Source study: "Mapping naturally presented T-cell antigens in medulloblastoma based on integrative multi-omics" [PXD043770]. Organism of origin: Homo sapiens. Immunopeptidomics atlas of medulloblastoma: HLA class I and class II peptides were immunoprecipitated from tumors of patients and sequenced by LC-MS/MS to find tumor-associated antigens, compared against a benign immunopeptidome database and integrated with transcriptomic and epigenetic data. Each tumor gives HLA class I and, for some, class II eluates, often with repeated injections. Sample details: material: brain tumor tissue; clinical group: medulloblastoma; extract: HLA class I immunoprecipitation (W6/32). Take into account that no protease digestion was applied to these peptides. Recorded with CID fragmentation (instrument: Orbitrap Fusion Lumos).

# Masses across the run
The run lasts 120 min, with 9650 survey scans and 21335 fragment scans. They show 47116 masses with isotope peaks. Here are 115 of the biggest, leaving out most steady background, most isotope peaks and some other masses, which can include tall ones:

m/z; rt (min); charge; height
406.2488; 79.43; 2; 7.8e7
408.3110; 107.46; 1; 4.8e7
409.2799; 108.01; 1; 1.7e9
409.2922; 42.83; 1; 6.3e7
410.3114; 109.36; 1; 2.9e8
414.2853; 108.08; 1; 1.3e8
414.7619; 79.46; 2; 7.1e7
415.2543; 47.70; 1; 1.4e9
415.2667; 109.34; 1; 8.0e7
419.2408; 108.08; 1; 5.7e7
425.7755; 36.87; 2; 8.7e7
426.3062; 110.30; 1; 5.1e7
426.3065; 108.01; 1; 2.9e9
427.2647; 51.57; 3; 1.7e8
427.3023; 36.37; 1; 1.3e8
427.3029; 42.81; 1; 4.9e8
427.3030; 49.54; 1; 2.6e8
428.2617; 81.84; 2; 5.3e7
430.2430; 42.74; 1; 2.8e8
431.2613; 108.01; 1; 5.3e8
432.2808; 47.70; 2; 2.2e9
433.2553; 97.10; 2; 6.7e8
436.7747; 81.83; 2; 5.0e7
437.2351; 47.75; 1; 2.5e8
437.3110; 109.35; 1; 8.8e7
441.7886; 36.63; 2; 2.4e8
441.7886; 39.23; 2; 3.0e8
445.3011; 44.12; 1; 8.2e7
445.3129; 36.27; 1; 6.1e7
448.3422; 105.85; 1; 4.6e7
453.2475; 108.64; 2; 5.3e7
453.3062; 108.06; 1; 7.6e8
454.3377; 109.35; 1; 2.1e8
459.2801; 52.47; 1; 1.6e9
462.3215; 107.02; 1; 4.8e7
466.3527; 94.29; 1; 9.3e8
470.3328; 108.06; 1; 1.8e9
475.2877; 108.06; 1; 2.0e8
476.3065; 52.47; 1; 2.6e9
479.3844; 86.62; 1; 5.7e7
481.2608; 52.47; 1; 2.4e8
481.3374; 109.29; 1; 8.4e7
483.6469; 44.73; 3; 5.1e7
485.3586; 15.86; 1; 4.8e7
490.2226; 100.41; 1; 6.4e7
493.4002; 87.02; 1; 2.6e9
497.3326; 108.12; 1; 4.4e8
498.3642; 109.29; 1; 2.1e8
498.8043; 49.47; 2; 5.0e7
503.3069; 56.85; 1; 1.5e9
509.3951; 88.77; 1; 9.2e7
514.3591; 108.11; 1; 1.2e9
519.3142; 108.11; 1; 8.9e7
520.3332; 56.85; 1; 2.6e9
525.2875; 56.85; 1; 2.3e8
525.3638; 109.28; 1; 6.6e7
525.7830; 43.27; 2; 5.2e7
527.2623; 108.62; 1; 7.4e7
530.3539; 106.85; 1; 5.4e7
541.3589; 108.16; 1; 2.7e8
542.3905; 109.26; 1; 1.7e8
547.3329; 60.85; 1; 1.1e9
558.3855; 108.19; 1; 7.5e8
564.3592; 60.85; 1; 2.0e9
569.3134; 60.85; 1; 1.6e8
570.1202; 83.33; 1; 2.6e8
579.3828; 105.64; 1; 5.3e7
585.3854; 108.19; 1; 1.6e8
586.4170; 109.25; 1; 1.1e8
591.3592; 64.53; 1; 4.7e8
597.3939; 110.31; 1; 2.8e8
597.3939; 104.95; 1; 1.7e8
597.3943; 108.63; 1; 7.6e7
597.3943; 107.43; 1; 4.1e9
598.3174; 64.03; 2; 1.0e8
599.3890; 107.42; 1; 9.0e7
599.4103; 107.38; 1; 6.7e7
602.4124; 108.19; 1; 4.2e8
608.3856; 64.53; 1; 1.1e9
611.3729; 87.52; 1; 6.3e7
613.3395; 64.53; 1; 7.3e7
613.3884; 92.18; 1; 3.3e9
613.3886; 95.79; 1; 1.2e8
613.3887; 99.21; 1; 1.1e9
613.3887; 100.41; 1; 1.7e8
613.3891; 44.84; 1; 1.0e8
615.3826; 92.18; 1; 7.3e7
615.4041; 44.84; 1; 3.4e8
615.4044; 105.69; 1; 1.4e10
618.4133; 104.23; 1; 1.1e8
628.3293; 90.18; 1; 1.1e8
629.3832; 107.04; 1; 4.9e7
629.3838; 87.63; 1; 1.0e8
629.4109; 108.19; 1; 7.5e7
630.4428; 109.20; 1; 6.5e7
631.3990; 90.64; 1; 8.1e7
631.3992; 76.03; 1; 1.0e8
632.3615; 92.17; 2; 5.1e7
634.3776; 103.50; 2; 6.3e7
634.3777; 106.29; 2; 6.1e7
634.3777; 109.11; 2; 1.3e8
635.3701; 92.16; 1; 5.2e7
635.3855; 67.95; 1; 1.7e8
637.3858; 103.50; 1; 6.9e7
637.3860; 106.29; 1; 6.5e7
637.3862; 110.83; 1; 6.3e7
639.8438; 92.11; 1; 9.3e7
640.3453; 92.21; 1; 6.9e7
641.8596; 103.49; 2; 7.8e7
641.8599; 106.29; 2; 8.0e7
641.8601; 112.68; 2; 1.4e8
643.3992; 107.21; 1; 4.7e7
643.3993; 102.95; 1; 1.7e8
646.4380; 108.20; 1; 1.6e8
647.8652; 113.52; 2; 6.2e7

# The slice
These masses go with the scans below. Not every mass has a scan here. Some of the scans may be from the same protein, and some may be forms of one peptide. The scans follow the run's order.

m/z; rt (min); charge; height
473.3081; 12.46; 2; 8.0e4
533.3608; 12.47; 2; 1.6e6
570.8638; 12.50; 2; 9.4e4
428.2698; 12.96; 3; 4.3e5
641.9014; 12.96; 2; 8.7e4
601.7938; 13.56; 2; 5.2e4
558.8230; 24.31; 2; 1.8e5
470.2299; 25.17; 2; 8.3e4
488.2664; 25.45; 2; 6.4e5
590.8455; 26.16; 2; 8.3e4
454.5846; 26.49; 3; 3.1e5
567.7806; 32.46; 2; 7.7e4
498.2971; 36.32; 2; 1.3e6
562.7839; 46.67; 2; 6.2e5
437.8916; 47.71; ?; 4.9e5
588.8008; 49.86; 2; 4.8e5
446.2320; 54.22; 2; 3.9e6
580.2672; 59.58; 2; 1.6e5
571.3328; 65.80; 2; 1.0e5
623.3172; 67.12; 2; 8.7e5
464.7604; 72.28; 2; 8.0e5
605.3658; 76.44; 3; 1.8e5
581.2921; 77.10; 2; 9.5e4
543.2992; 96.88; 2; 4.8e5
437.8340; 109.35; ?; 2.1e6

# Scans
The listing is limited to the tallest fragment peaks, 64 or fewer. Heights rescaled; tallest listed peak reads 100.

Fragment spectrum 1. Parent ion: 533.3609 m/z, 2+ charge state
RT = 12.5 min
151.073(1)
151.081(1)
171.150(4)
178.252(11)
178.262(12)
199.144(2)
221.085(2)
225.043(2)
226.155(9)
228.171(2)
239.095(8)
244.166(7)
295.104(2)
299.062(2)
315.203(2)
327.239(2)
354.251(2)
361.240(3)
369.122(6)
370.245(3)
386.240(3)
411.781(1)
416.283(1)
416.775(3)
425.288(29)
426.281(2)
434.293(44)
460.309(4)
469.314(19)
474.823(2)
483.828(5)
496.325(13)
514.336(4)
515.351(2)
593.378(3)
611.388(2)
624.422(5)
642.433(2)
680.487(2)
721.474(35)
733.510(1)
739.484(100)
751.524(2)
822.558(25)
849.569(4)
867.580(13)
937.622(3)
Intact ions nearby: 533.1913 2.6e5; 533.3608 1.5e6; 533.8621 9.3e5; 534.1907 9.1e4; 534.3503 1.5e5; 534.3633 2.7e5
Putative IDs:
1. VVKPKKAAPK [high]
Peak assignments: a2 171.150, b2 199.144, y2-H2O 226.155, int VK 228.171, y2 244.166, y3 315.203, b3 327.239, int KPK 354.251, y7^2 370.245, y4 386.240, b8^2 411.781, int PKKA 425.288, y8^2 434.293, b9^2 460.309, y9^2 483.828, int PKKAA 496.325, y5 514.336, int PKKAAP 593.378, y6 642.433, b6 680.487, b7-H2O 733.510, y7 739.484, b7 751.524, b8 822.558, y8 867.580

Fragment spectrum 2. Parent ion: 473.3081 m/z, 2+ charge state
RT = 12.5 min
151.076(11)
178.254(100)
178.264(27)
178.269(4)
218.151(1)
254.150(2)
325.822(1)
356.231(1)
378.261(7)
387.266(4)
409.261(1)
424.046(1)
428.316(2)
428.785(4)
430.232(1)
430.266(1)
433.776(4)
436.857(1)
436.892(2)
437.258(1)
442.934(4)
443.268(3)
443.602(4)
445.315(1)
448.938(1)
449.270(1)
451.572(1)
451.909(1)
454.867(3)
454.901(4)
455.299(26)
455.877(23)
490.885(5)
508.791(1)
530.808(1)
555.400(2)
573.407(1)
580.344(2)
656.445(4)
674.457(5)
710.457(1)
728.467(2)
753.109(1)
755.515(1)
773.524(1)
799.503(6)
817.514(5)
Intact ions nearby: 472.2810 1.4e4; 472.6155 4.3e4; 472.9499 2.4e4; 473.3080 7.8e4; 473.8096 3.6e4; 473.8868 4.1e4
Putative IDs:
1. ATVTKKVAK [fairly high]
Peak assignments: y2 218.151, b3-H2O 254.150, y7-H2O^2 378.261, y7^2 387.266, y8-H2O^2 428.785, y4 445.315, y5 573.407, y6-H2O 656.445, y6 674.457, b7-H2O 710.457, b7 728.467, y7-H2O 755.515, y7 773.524, b8 799.503

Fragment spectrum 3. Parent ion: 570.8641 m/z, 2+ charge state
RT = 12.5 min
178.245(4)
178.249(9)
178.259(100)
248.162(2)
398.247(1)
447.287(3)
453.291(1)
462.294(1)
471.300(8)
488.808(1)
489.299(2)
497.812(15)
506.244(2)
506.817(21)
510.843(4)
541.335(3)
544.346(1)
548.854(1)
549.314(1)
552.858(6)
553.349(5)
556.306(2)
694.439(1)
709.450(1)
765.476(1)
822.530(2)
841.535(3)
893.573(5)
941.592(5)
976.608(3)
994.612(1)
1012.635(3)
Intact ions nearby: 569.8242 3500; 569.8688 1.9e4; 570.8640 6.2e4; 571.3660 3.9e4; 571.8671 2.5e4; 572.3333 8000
Putative IDs:
1. KAPRKQLATK [high]
Peak assignments: y2 248.162, b8^2 447.287, b4 453.291, y8-H2O^2 462.294, y8^2 471.300, b9-H2O^2 488.808, b9-NH3^2 489.299, b9^2 497.812, y9^2 506.817, int PRKQLA 694.439, b6 709.450, b7 822.530, b8 893.573, y8 941.592, b9-H2O 976.608, b9 994.612, y9 1012.635

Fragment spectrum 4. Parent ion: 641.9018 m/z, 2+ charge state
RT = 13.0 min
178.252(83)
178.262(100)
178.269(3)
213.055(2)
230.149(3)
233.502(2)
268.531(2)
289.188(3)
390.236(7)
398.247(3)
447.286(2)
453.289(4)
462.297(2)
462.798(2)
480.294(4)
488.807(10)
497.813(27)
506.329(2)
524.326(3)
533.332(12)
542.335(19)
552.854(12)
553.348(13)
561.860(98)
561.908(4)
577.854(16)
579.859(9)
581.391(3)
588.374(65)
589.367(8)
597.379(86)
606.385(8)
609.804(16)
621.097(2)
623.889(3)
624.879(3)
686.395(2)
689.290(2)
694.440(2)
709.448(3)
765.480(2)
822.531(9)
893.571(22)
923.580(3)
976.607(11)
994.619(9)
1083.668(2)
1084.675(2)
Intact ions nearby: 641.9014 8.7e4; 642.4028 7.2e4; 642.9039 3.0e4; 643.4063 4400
Against scan 3, this peptide measures about 142.08 Da heavier. Recurring here: that scan's b4, b6, b7, b8, b8^2, b9 and b9^2. Moved by the same mass, divided by the ion's charge: that scan's y2 to 390.236 (y4 here), y8 to 1083.668 (y10 here), y8^2 to 542.335 (y10^2 here), y9^2 to 577.854 (y11^2 here).
Putative IDs:
1. KAPRKQLATKAA [high]
Peak assignments: int TK 230.149, y3 289.188, y4 390.236, b8^2 447.286, b4 453.289, b9-H2O^2 488.807, b9^2 497.813, y10-H2O^2 533.332, y10^2 542.335, b10-H2O^2 552.854, b10-NH3^2 553.348, b10^2 561.860, y11^2 577.854, b5 581.391, b11-H2O^2 588.374, b11^2 597.379, int PRKQLA 694.440, b6 709.448, b7 822.531, b8 893.571, b9-H2O 976.607, b9 994.619, y10 1083.668, y10 M+1 1084.675

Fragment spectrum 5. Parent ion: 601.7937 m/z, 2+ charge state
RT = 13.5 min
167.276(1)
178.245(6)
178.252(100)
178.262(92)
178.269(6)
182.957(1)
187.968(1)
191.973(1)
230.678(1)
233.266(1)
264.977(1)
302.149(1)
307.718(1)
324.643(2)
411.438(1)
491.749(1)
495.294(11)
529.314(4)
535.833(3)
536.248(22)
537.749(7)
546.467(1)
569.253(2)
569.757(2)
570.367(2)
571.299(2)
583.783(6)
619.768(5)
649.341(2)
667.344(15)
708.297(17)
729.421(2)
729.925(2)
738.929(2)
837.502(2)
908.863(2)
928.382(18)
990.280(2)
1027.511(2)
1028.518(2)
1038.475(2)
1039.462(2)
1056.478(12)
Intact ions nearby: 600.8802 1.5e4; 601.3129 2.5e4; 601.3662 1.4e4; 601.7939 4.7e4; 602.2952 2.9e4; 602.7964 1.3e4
Putative IDs:
1. RTYDGDGYKK [fairly high]
Peak assignments: y4 495.294, b4 536.248, y6 667.344, b6 708.297, b8 928.382, b9-H2O 1038.475, b9 1056.478

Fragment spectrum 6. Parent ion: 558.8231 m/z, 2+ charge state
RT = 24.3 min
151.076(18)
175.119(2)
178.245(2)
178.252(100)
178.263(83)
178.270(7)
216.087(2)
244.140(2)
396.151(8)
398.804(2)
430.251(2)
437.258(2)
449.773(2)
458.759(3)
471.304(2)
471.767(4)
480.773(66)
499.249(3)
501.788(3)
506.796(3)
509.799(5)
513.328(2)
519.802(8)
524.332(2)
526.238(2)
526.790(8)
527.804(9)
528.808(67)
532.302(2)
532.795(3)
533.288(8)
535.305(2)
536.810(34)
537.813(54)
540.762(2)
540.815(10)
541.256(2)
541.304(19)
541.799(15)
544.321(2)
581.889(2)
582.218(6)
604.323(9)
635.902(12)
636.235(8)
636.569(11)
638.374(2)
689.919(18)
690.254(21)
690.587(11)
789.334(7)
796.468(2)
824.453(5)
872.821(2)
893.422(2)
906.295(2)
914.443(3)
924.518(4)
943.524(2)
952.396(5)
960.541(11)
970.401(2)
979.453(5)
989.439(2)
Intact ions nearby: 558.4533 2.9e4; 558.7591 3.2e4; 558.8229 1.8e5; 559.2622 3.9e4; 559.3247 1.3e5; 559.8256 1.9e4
Putative IDs:
1. SRIRAAWTR [fairly high]
Peak assignments: y1 175.119, b2 244.140, y7^2 437.258, b8^2 471.767, y8-NH3^2 506.796, b4 513.328, y4 533.288, y5 604.323, b6-NH3 638.374, b7-NH3 824.453, b8-H2O 924.518

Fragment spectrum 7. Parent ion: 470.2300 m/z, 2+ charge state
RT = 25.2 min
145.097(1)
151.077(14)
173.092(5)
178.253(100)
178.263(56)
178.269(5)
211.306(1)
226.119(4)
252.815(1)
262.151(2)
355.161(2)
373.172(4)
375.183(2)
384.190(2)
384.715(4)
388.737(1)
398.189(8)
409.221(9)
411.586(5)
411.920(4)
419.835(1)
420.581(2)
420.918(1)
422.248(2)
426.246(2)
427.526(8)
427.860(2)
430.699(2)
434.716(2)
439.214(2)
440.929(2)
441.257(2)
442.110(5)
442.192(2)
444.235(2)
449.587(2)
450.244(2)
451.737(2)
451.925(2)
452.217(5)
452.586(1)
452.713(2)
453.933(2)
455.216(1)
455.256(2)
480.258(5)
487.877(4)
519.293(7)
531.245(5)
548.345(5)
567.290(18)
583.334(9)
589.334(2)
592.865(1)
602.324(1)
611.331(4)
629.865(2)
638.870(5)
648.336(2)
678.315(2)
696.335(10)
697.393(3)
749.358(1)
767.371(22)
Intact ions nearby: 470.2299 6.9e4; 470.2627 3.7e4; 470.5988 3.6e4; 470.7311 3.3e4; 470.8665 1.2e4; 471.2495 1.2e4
Putative IDs:
1. TAAESAFSR [high]
Peak assignments: a2 145.097, b2 173.092, b3-H2O 226.119, y2 262.151, b4-H2O 355.161, b4 373.172, y7-H2O^2 375.183, y7^2 384.190, y3 409.221, b5-H2O 442.192, y4 480.258, b6 531.245, y5 567.290, b7 678.315, y6 696.335, y7-H2O 749.358, y7 767.371

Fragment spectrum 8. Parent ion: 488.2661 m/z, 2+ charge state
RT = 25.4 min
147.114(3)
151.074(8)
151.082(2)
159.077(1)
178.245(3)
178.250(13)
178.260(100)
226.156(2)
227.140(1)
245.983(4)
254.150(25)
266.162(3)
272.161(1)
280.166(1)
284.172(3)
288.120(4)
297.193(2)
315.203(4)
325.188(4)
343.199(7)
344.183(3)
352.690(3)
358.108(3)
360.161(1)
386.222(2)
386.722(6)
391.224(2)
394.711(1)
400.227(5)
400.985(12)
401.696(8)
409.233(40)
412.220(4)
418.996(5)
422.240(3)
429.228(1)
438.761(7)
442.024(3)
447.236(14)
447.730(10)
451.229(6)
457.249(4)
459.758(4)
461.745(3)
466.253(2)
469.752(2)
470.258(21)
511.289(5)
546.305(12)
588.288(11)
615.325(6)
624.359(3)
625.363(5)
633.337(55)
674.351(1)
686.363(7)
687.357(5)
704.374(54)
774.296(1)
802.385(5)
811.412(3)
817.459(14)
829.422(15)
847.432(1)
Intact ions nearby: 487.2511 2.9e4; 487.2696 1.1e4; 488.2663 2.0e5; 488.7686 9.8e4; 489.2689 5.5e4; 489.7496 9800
Putative IDs:
1. GTLASVYHK [high]
Peak assignments: y1 147.114, b2 159.077, b3-H2O 254.150, y2-H2O 266.162, b3 272.161, y2 284.172, a4 315.203, b4-H2O 325.188, b4 343.199, y6^2 352.690, y7-H2O^2 400.227, y7^2 409.233, b5-H2O 412.220, y3-H2O 429.228, y3 447.236, y8^2 459.758, b6-H2O 511.289, y4 546.305, y5-H2O 615.325, y5 633.337, b7-H2O 674.351, y6-H2O 686.363, y6 704.374, b8-H2O 811.412, y7 817.459, b8 829.422

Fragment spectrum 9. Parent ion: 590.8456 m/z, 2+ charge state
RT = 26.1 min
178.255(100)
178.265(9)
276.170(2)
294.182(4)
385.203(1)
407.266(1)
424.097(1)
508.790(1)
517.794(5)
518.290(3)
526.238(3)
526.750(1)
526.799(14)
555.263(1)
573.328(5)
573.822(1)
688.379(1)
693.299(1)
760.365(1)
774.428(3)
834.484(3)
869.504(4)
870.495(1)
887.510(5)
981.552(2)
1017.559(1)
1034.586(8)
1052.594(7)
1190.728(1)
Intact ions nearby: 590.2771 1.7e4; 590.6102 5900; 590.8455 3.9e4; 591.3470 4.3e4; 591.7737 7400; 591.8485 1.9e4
Putative IDs:
1. KAFNQGKIFK [high]
Peak assignments: y2-H2O 276.170, y2 294.182, y3 407.266, b9-H2O^2 508.790, b9^2 517.794, y9-NH3^2 518.290, y9^2 526.799, b7 774.428, y7 834.484, b8-H2O 869.504, b8 887.510, y8 981.552, b9-NH3 1017.559, b9 1034.586, y9 1052.594

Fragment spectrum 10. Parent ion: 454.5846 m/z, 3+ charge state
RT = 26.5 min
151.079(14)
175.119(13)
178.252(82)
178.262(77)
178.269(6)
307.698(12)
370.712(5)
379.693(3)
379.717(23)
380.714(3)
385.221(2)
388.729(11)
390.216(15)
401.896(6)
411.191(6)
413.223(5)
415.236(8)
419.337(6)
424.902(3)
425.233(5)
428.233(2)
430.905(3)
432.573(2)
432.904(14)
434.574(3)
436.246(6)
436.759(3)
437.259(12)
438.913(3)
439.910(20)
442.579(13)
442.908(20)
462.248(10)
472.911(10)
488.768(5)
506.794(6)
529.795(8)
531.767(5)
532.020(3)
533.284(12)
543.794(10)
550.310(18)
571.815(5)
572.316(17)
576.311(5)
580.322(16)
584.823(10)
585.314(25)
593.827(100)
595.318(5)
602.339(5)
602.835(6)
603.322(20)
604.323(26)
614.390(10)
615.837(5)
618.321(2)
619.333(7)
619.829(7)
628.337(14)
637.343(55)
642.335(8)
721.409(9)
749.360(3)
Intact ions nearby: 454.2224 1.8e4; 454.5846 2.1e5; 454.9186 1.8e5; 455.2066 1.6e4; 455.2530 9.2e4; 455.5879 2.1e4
Relative to scan 6, this peptide measures about 245.10 Da heavier. Recurring here: scan 6's y1, y4, y5 and y7^2.
Putative IDs:
1. ASSSRIRAAWTR [high]
Peak assignments: y1 175.119, b7-H2O^2 370.712, b7^2 379.717, y6^2 380.714, y10^3 401.896, b8^2 415.236, y11^3 430.905, y7^2 437.259, y3 462.248, y8-NH3^2 506.794, y4 533.284, b10^2 543.794, y9-NH3^2 550.310, b11-H2O^2 585.314, y10-NH3^2 593.827, y10^2 602.339, y10^2 M+1 602.835, y5 604.323, y11-NH3^2 637.343

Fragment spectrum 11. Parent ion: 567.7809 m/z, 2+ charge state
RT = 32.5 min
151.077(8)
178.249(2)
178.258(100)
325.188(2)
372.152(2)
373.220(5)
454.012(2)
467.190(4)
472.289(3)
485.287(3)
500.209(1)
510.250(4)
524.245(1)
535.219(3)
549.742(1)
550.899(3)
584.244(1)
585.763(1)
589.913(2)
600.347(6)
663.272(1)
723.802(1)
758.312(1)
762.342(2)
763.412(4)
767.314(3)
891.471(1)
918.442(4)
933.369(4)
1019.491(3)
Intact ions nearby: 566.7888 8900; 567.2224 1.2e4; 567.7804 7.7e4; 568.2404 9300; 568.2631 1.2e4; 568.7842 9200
Putative IDs:
1. NEQYGAVRTP [high]
Peak assignments: b3 372.152, y3 373.220, y4 472.289, b9^2 510.250, b4 535.219, y6 600.347, b6 663.272, b7 762.342, y7 763.412, y8 891.471, b8 918.442, b9 1019.491

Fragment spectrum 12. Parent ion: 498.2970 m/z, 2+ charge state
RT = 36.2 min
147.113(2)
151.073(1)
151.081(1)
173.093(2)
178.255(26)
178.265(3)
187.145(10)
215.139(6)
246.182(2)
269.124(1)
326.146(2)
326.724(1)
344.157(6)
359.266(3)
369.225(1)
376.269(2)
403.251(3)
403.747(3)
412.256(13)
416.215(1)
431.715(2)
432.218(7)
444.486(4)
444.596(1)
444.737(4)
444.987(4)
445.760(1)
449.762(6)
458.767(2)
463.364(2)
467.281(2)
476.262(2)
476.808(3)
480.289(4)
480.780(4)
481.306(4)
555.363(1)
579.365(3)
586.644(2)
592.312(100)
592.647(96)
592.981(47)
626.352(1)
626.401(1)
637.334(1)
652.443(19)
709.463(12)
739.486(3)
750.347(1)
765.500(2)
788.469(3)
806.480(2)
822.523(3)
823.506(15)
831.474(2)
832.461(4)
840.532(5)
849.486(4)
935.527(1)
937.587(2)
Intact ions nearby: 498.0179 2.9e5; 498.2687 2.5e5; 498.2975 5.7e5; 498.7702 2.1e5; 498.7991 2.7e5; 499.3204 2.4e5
Putative IDs:
1. ATNGPPVLVK [high]
Peak assignments: y1 147.113, b2 173.093, y2 246.182, b3-H2O 269.124, b4-H2O 326.146, y6^2 326.724, b4 344.157, y3 359.266, y8-NH3^2 403.747, y8^2 412.256, b7 637.334, y6 652.443, y7 709.463, y8-NH3 806.480, y8 823.506, b9-H2O 831.474, b9-NH3 832.461, b9 849.486
Apparently also in the isolation window: RTIAPIIGR (2+), giving y5 555.363, y6 626.401, y7 739.486, b7 765.500, b8 822.523, y8 840.532

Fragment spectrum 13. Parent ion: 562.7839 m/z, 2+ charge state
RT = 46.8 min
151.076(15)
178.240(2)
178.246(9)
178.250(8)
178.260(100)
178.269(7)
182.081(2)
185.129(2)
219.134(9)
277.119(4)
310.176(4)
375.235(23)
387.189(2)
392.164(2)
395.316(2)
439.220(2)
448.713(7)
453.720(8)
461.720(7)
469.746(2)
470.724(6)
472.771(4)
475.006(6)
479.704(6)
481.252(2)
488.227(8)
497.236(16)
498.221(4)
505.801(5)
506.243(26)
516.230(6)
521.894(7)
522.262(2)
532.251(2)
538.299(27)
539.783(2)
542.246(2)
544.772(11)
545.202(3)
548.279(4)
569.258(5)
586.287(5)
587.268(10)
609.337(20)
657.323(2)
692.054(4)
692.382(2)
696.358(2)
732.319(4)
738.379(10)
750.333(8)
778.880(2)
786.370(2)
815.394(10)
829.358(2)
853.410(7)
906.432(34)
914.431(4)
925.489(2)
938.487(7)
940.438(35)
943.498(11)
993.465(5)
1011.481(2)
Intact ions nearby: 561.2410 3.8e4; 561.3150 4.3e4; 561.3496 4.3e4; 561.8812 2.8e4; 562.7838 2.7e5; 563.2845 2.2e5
Putative IDs:
1. ALSDEAYRSL [high]
Peak assignments: b2 185.129, y2 219.134, y3 375.235, b4 387.189, b8^2 453.720, y8-H2O^2 461.720, y8^2 470.724, b9-H2O^2 488.227, b9^2 497.236, b5-H2O 498.221, b5 516.230, y4 538.299, b6-H2O 569.258, b6 587.268, y5 609.337, b7-H2O 732.319, y6 738.379, b7 750.333, y7 853.410, b8 906.432, y8 940.438, b9 993.465

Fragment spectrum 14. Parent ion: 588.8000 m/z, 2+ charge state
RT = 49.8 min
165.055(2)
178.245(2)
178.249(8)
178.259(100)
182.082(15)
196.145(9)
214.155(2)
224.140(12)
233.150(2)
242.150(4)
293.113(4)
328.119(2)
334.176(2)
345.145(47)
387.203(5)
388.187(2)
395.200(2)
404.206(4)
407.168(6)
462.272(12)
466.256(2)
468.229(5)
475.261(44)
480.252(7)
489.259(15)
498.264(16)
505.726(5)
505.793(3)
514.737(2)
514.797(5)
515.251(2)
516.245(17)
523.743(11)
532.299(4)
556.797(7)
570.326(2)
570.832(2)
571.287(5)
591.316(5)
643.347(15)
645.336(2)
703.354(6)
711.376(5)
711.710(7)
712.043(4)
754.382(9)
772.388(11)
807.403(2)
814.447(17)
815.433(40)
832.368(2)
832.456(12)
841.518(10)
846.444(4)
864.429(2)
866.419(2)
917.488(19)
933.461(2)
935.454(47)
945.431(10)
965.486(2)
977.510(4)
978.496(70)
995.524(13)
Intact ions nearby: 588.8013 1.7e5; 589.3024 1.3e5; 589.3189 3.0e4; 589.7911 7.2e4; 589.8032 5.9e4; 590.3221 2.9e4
Putative IDs:
1. QLYEKGLYY [high]
Peak assignments: y1 182.082, a2 214.155, b2-H2O 224.140, b2 242.150, int YE 293.113, int GLY 334.176, y2 345.145, b3-H2O 387.203, b3-NH3 388.187, int KGLY 462.272, y7^2 468.229, b8-H2O^2 489.259, b8^2 498.264, y4 515.251, b4-H2O 516.245, y5 643.347, y6-H2O 754.382, y6 772.388, b7-H2O 814.447, b7-NH3 815.433, b7 832.456, y7 935.454, b8-H2O 977.510, b8-NH3 978.496, b8 995.524

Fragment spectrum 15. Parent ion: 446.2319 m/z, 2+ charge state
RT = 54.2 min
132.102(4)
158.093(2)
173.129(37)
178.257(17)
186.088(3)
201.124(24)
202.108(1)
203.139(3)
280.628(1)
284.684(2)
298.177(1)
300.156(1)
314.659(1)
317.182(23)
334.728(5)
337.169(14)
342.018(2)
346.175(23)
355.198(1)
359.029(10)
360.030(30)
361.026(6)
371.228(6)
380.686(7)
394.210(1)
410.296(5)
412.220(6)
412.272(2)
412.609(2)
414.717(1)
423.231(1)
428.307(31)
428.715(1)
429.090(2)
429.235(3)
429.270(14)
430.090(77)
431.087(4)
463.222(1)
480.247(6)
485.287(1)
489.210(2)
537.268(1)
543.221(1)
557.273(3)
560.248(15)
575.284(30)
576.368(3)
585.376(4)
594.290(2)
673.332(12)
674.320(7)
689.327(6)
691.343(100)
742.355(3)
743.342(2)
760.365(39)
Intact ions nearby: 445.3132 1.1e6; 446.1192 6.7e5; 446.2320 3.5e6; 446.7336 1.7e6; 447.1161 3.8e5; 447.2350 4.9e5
Putative IDs:
1. SIPGGYNAL [high]
Peak assignments: y1 132.102, int NA-CO 158.093, a2 173.129, int NA 186.088, b2 201.124, y2 203.139, b3 298.177, y3-NH3 300.156, y3 317.182, b4 355.198, b5-H2O 394.210, b5 412.220, y4-NH3 463.222, y4 480.247, int PGGYN 489.210, y5 537.268, b6-H2O 557.273, int PGGYNA 560.248, b6 575.284, y6 594.290, y7-NH3 674.320, b7 689.327, y7 691.343, b8-H2O 742.355, b8-NH3 743.342, b8 760.365

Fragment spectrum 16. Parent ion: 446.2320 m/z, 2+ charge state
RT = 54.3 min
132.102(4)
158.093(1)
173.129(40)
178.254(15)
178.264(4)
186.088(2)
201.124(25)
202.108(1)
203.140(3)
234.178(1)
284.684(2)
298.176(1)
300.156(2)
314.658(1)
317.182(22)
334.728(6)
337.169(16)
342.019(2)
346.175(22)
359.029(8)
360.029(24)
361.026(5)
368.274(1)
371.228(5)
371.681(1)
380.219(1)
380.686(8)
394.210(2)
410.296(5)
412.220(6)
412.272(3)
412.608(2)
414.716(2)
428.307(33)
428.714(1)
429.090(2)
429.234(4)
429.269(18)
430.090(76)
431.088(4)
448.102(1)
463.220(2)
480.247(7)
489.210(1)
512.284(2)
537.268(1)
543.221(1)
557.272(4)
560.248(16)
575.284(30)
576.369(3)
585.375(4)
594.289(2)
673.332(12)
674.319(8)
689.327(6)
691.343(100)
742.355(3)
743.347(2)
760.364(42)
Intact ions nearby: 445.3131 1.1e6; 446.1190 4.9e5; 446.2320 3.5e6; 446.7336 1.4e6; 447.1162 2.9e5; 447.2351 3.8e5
The same precursor as scan 15 and at about the same time. The peaks in common include scan 15's b8, y1, y2, y3, y4, y5, y6 and y7.
Putative IDs:
1. SIPGGYNAL [high]
Peak assignments: y1 132.102, int NA-CO 158.093, a2 173.129, int NA 186.088, b2 201.124, y2 203.140, b3 298.176, y3-NH3 300.156, y3 317.182, b5-H2O 394.210, b5 412.220, y4-NH3 463.220, y4 480.247, int PGGYN 489.210, y5 537.268, b6-H2O 557.272, int PGGYNA 560.248, b6 575.284, y6 594.289, y7-NH3 674.319, b7 689.327, y7 691.343, b8-H2O 742.355, b8 760.364

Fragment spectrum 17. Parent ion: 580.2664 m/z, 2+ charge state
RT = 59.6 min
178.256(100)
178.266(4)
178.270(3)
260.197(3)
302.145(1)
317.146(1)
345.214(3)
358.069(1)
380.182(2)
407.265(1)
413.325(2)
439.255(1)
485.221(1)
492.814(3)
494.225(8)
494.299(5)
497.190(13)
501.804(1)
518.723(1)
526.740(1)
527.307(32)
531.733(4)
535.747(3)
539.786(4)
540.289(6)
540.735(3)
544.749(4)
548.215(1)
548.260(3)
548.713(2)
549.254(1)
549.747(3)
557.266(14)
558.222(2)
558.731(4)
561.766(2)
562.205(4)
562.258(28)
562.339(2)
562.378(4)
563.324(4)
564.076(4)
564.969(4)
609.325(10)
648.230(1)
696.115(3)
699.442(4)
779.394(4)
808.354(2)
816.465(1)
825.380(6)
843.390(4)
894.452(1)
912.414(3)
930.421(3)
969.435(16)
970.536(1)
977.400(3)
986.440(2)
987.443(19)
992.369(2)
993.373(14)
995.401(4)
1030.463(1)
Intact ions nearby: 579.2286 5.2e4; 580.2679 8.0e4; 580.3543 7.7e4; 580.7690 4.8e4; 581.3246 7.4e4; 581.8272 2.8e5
Putative IDs: no reliable match

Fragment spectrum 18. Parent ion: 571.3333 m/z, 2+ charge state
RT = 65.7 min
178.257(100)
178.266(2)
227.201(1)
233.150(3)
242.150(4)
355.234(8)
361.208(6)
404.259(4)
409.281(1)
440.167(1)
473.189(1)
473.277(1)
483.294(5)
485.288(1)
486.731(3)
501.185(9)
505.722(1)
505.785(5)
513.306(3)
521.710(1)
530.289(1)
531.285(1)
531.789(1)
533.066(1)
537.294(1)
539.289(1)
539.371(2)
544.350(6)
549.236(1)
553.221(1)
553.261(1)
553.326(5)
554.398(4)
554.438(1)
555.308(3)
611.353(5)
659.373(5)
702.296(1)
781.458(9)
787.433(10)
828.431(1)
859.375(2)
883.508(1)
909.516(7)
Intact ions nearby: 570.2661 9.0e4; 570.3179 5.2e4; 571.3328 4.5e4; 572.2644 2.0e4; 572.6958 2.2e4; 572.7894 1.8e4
Putative IDs:
1. LQIQQGLQTL [high]
Peak assignments: y2 233.150, b2 242.150, b3 355.234, y3 361.208, b4 483.294, y5-H2O 513.306, b5 611.353, y6 659.373, b7 781.458, y7 787.433, b8 909.516

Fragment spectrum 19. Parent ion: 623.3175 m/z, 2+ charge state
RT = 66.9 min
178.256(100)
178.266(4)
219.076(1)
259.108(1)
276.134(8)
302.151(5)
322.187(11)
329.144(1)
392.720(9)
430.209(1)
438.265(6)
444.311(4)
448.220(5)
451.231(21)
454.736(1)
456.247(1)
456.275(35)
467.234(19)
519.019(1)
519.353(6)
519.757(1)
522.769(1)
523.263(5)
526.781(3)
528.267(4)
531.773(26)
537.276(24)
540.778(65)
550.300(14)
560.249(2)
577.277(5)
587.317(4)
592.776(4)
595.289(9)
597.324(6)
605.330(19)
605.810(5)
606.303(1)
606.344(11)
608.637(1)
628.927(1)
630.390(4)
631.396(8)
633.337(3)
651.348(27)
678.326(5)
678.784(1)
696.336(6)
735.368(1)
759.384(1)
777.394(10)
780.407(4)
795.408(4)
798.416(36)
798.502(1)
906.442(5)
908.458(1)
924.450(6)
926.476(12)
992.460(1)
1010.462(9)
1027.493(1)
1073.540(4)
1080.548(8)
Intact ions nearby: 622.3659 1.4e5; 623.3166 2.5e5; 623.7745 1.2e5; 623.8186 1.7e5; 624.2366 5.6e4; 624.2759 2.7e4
Putative IDs:
1. ATFQFTVERF [high]
Peak assignments: int FQ 276.134, b3-H2O 302.151, y2 322.187, b4-H2O 430.209, b4 448.220, y3 451.231, y7-H2O^2 454.736, y8-H2O^2 528.267, b9-H2O^2 531.773, y8^2 537.276, b9^2 540.778, y4 550.300, b5-H2O 577.277, b5 595.289, y5-H2O 633.337, y5 651.348, b6-H2O 678.326, b6 696.336, b7-H2O 777.394, y6-H2O 780.407, b7 795.408, y6 798.416, b8-H2O 906.442, y7-H2O 908.458, b8 924.450, y7 926.476, y8 1073.540, b9 1080.548

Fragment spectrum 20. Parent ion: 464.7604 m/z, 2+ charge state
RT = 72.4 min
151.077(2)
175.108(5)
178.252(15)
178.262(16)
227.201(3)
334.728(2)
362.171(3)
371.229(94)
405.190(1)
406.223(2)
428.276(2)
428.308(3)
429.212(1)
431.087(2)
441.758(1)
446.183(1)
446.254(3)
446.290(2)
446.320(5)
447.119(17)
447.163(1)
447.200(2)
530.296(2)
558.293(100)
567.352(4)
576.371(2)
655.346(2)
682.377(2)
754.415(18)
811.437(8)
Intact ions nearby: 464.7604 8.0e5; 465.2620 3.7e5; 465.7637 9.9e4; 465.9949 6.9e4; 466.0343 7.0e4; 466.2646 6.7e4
Putative IDs:
1. VFDPVPVGV [high]
Peak assignments: y2 175.108, b3 362.171, y4 371.229, a5 530.296, b5 558.293, y6 567.352, b6 655.346, y7 682.377, b7 754.415, b8 811.437

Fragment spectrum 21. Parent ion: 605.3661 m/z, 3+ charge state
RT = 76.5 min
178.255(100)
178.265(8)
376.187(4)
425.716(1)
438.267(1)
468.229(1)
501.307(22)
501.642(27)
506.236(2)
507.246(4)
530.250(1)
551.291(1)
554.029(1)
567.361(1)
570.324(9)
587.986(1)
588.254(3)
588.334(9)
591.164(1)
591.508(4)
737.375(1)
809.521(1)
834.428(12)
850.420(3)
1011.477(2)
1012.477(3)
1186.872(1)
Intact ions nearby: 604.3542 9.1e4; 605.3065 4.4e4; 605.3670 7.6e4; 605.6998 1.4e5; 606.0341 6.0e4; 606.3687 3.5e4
Putative IDs: no peptide assigned

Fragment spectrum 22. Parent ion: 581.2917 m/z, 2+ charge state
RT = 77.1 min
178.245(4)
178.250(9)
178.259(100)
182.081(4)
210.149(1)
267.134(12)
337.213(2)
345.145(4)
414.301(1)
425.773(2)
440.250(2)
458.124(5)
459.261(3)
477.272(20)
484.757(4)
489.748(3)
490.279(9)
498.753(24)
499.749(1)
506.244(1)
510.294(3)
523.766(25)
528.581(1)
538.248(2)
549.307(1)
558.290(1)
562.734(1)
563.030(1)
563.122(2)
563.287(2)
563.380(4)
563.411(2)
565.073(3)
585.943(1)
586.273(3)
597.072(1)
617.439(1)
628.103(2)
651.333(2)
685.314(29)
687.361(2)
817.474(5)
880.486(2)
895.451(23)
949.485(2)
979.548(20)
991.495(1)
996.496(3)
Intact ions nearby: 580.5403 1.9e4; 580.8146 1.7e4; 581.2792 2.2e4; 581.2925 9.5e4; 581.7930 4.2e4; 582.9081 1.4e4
Putative IDs:
1. SRM[+15.9949]FFPITF [high]
Peak assignments: y2 267.134, y4-H2O 459.261, y4 477.272, b8-H2O^2 489.748, b8^2 498.753, b4 538.248, b5 685.314, b7 895.451, b8 996.496

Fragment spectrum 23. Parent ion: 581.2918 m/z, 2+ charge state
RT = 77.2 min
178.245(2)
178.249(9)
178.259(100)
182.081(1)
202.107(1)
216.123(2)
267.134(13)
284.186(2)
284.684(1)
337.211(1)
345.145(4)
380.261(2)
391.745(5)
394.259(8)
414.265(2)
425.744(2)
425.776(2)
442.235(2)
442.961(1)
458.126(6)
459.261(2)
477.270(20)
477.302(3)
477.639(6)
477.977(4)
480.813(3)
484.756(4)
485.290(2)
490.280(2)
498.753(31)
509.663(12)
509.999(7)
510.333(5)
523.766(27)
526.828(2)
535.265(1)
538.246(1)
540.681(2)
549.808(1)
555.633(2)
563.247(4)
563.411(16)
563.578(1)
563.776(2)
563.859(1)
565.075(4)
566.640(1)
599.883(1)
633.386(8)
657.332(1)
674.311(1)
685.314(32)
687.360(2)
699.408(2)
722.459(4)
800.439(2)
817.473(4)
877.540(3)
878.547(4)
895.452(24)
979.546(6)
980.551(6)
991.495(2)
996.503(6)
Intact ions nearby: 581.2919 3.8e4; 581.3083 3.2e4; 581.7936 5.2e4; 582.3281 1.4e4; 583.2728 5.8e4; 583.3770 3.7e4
The same precursor as scan 22 and at about the same time. Recurring here: scan 22's b4, b5, b7, b8, b8^2, y2 and y4.
Putative IDs:
1. SRM[+15.9949]FFPITF [high]
Peak assignments: y2 267.134, y4-H2O 459.261, y4 477.270, b8^2 498.753, b4 538.246, b5 685.314, b7 895.452, b8 996.503

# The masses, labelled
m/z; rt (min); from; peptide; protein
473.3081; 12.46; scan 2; ATVTKKVAK; H1-2
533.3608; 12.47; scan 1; VVKPKKAAPK; H1-2
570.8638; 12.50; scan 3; KAPRKQLATK; H3-3A (or a close relative)
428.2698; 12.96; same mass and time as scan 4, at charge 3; KAPRKQLATKAA; H3-3A (or a close relative)
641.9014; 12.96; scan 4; KAPRKQLATKAA; H3-3A (or a close relative)
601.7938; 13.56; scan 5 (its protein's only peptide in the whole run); RTYDGDGYKK; NUDT3 (rests on one peptide)
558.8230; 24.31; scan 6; SRIRAAWTR; NID1
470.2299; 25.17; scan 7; TAAESAFSR; ZNF618
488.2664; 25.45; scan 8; GTLASVYHK; AP1B1
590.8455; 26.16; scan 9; KAFNQGKIFK; EEF1G
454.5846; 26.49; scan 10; ASSSRIRAAWTR; NID1
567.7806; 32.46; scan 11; NEQYGAVRTP; RBM4B (or a close relative)
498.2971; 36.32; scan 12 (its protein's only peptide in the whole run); ATNGPPVLVK; CHD3 (rests on one peptide)
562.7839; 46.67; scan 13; ALSDEAYRSL; MYO1B
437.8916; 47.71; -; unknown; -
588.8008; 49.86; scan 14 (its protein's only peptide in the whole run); QLYEKGLYY; WDR19 (rests on one peptide)
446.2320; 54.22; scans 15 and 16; SIPGGYNAL; UBQLN1 (or a close relative)
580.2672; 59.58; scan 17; unknown; -
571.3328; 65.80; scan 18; LQIQQGLQTL; UBQLN1 (or a close relative)
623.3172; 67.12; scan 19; ATFQFTVERF; USP7
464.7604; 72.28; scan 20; VFDPVPVGV; DHX9
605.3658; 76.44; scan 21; unknown; -
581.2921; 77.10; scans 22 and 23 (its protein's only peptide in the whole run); SRM[+15.9949]FFPITF; GABRB1 (rests on one peptide)
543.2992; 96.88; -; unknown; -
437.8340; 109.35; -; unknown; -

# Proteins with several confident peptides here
- Scans 1 and 2: 2 peptides of Histone H1.2 (H1-2, P16403). These scans cover residues 164-172 and 202-211 of its 213 residues.
- Scans 3 and 4: 2 peptides of Histone H3.3 (H3-3A, P84243). These scans cover residues 15-26 of its 136 residues. Each could also come from a close relative.
- Scans 6 and 10: 2 peptides of Nidogen-1 (NID1, P14543). These scans cover residues 3-14 of its 1247 residues.
- Scans 15, 16 and 18: 2 peptides of Ubiquilin-1 (UBQLN1, Q9UMX0). These scans cover residues 264-272 and 464-473 of its 589 residues. Each could also come from a close relative.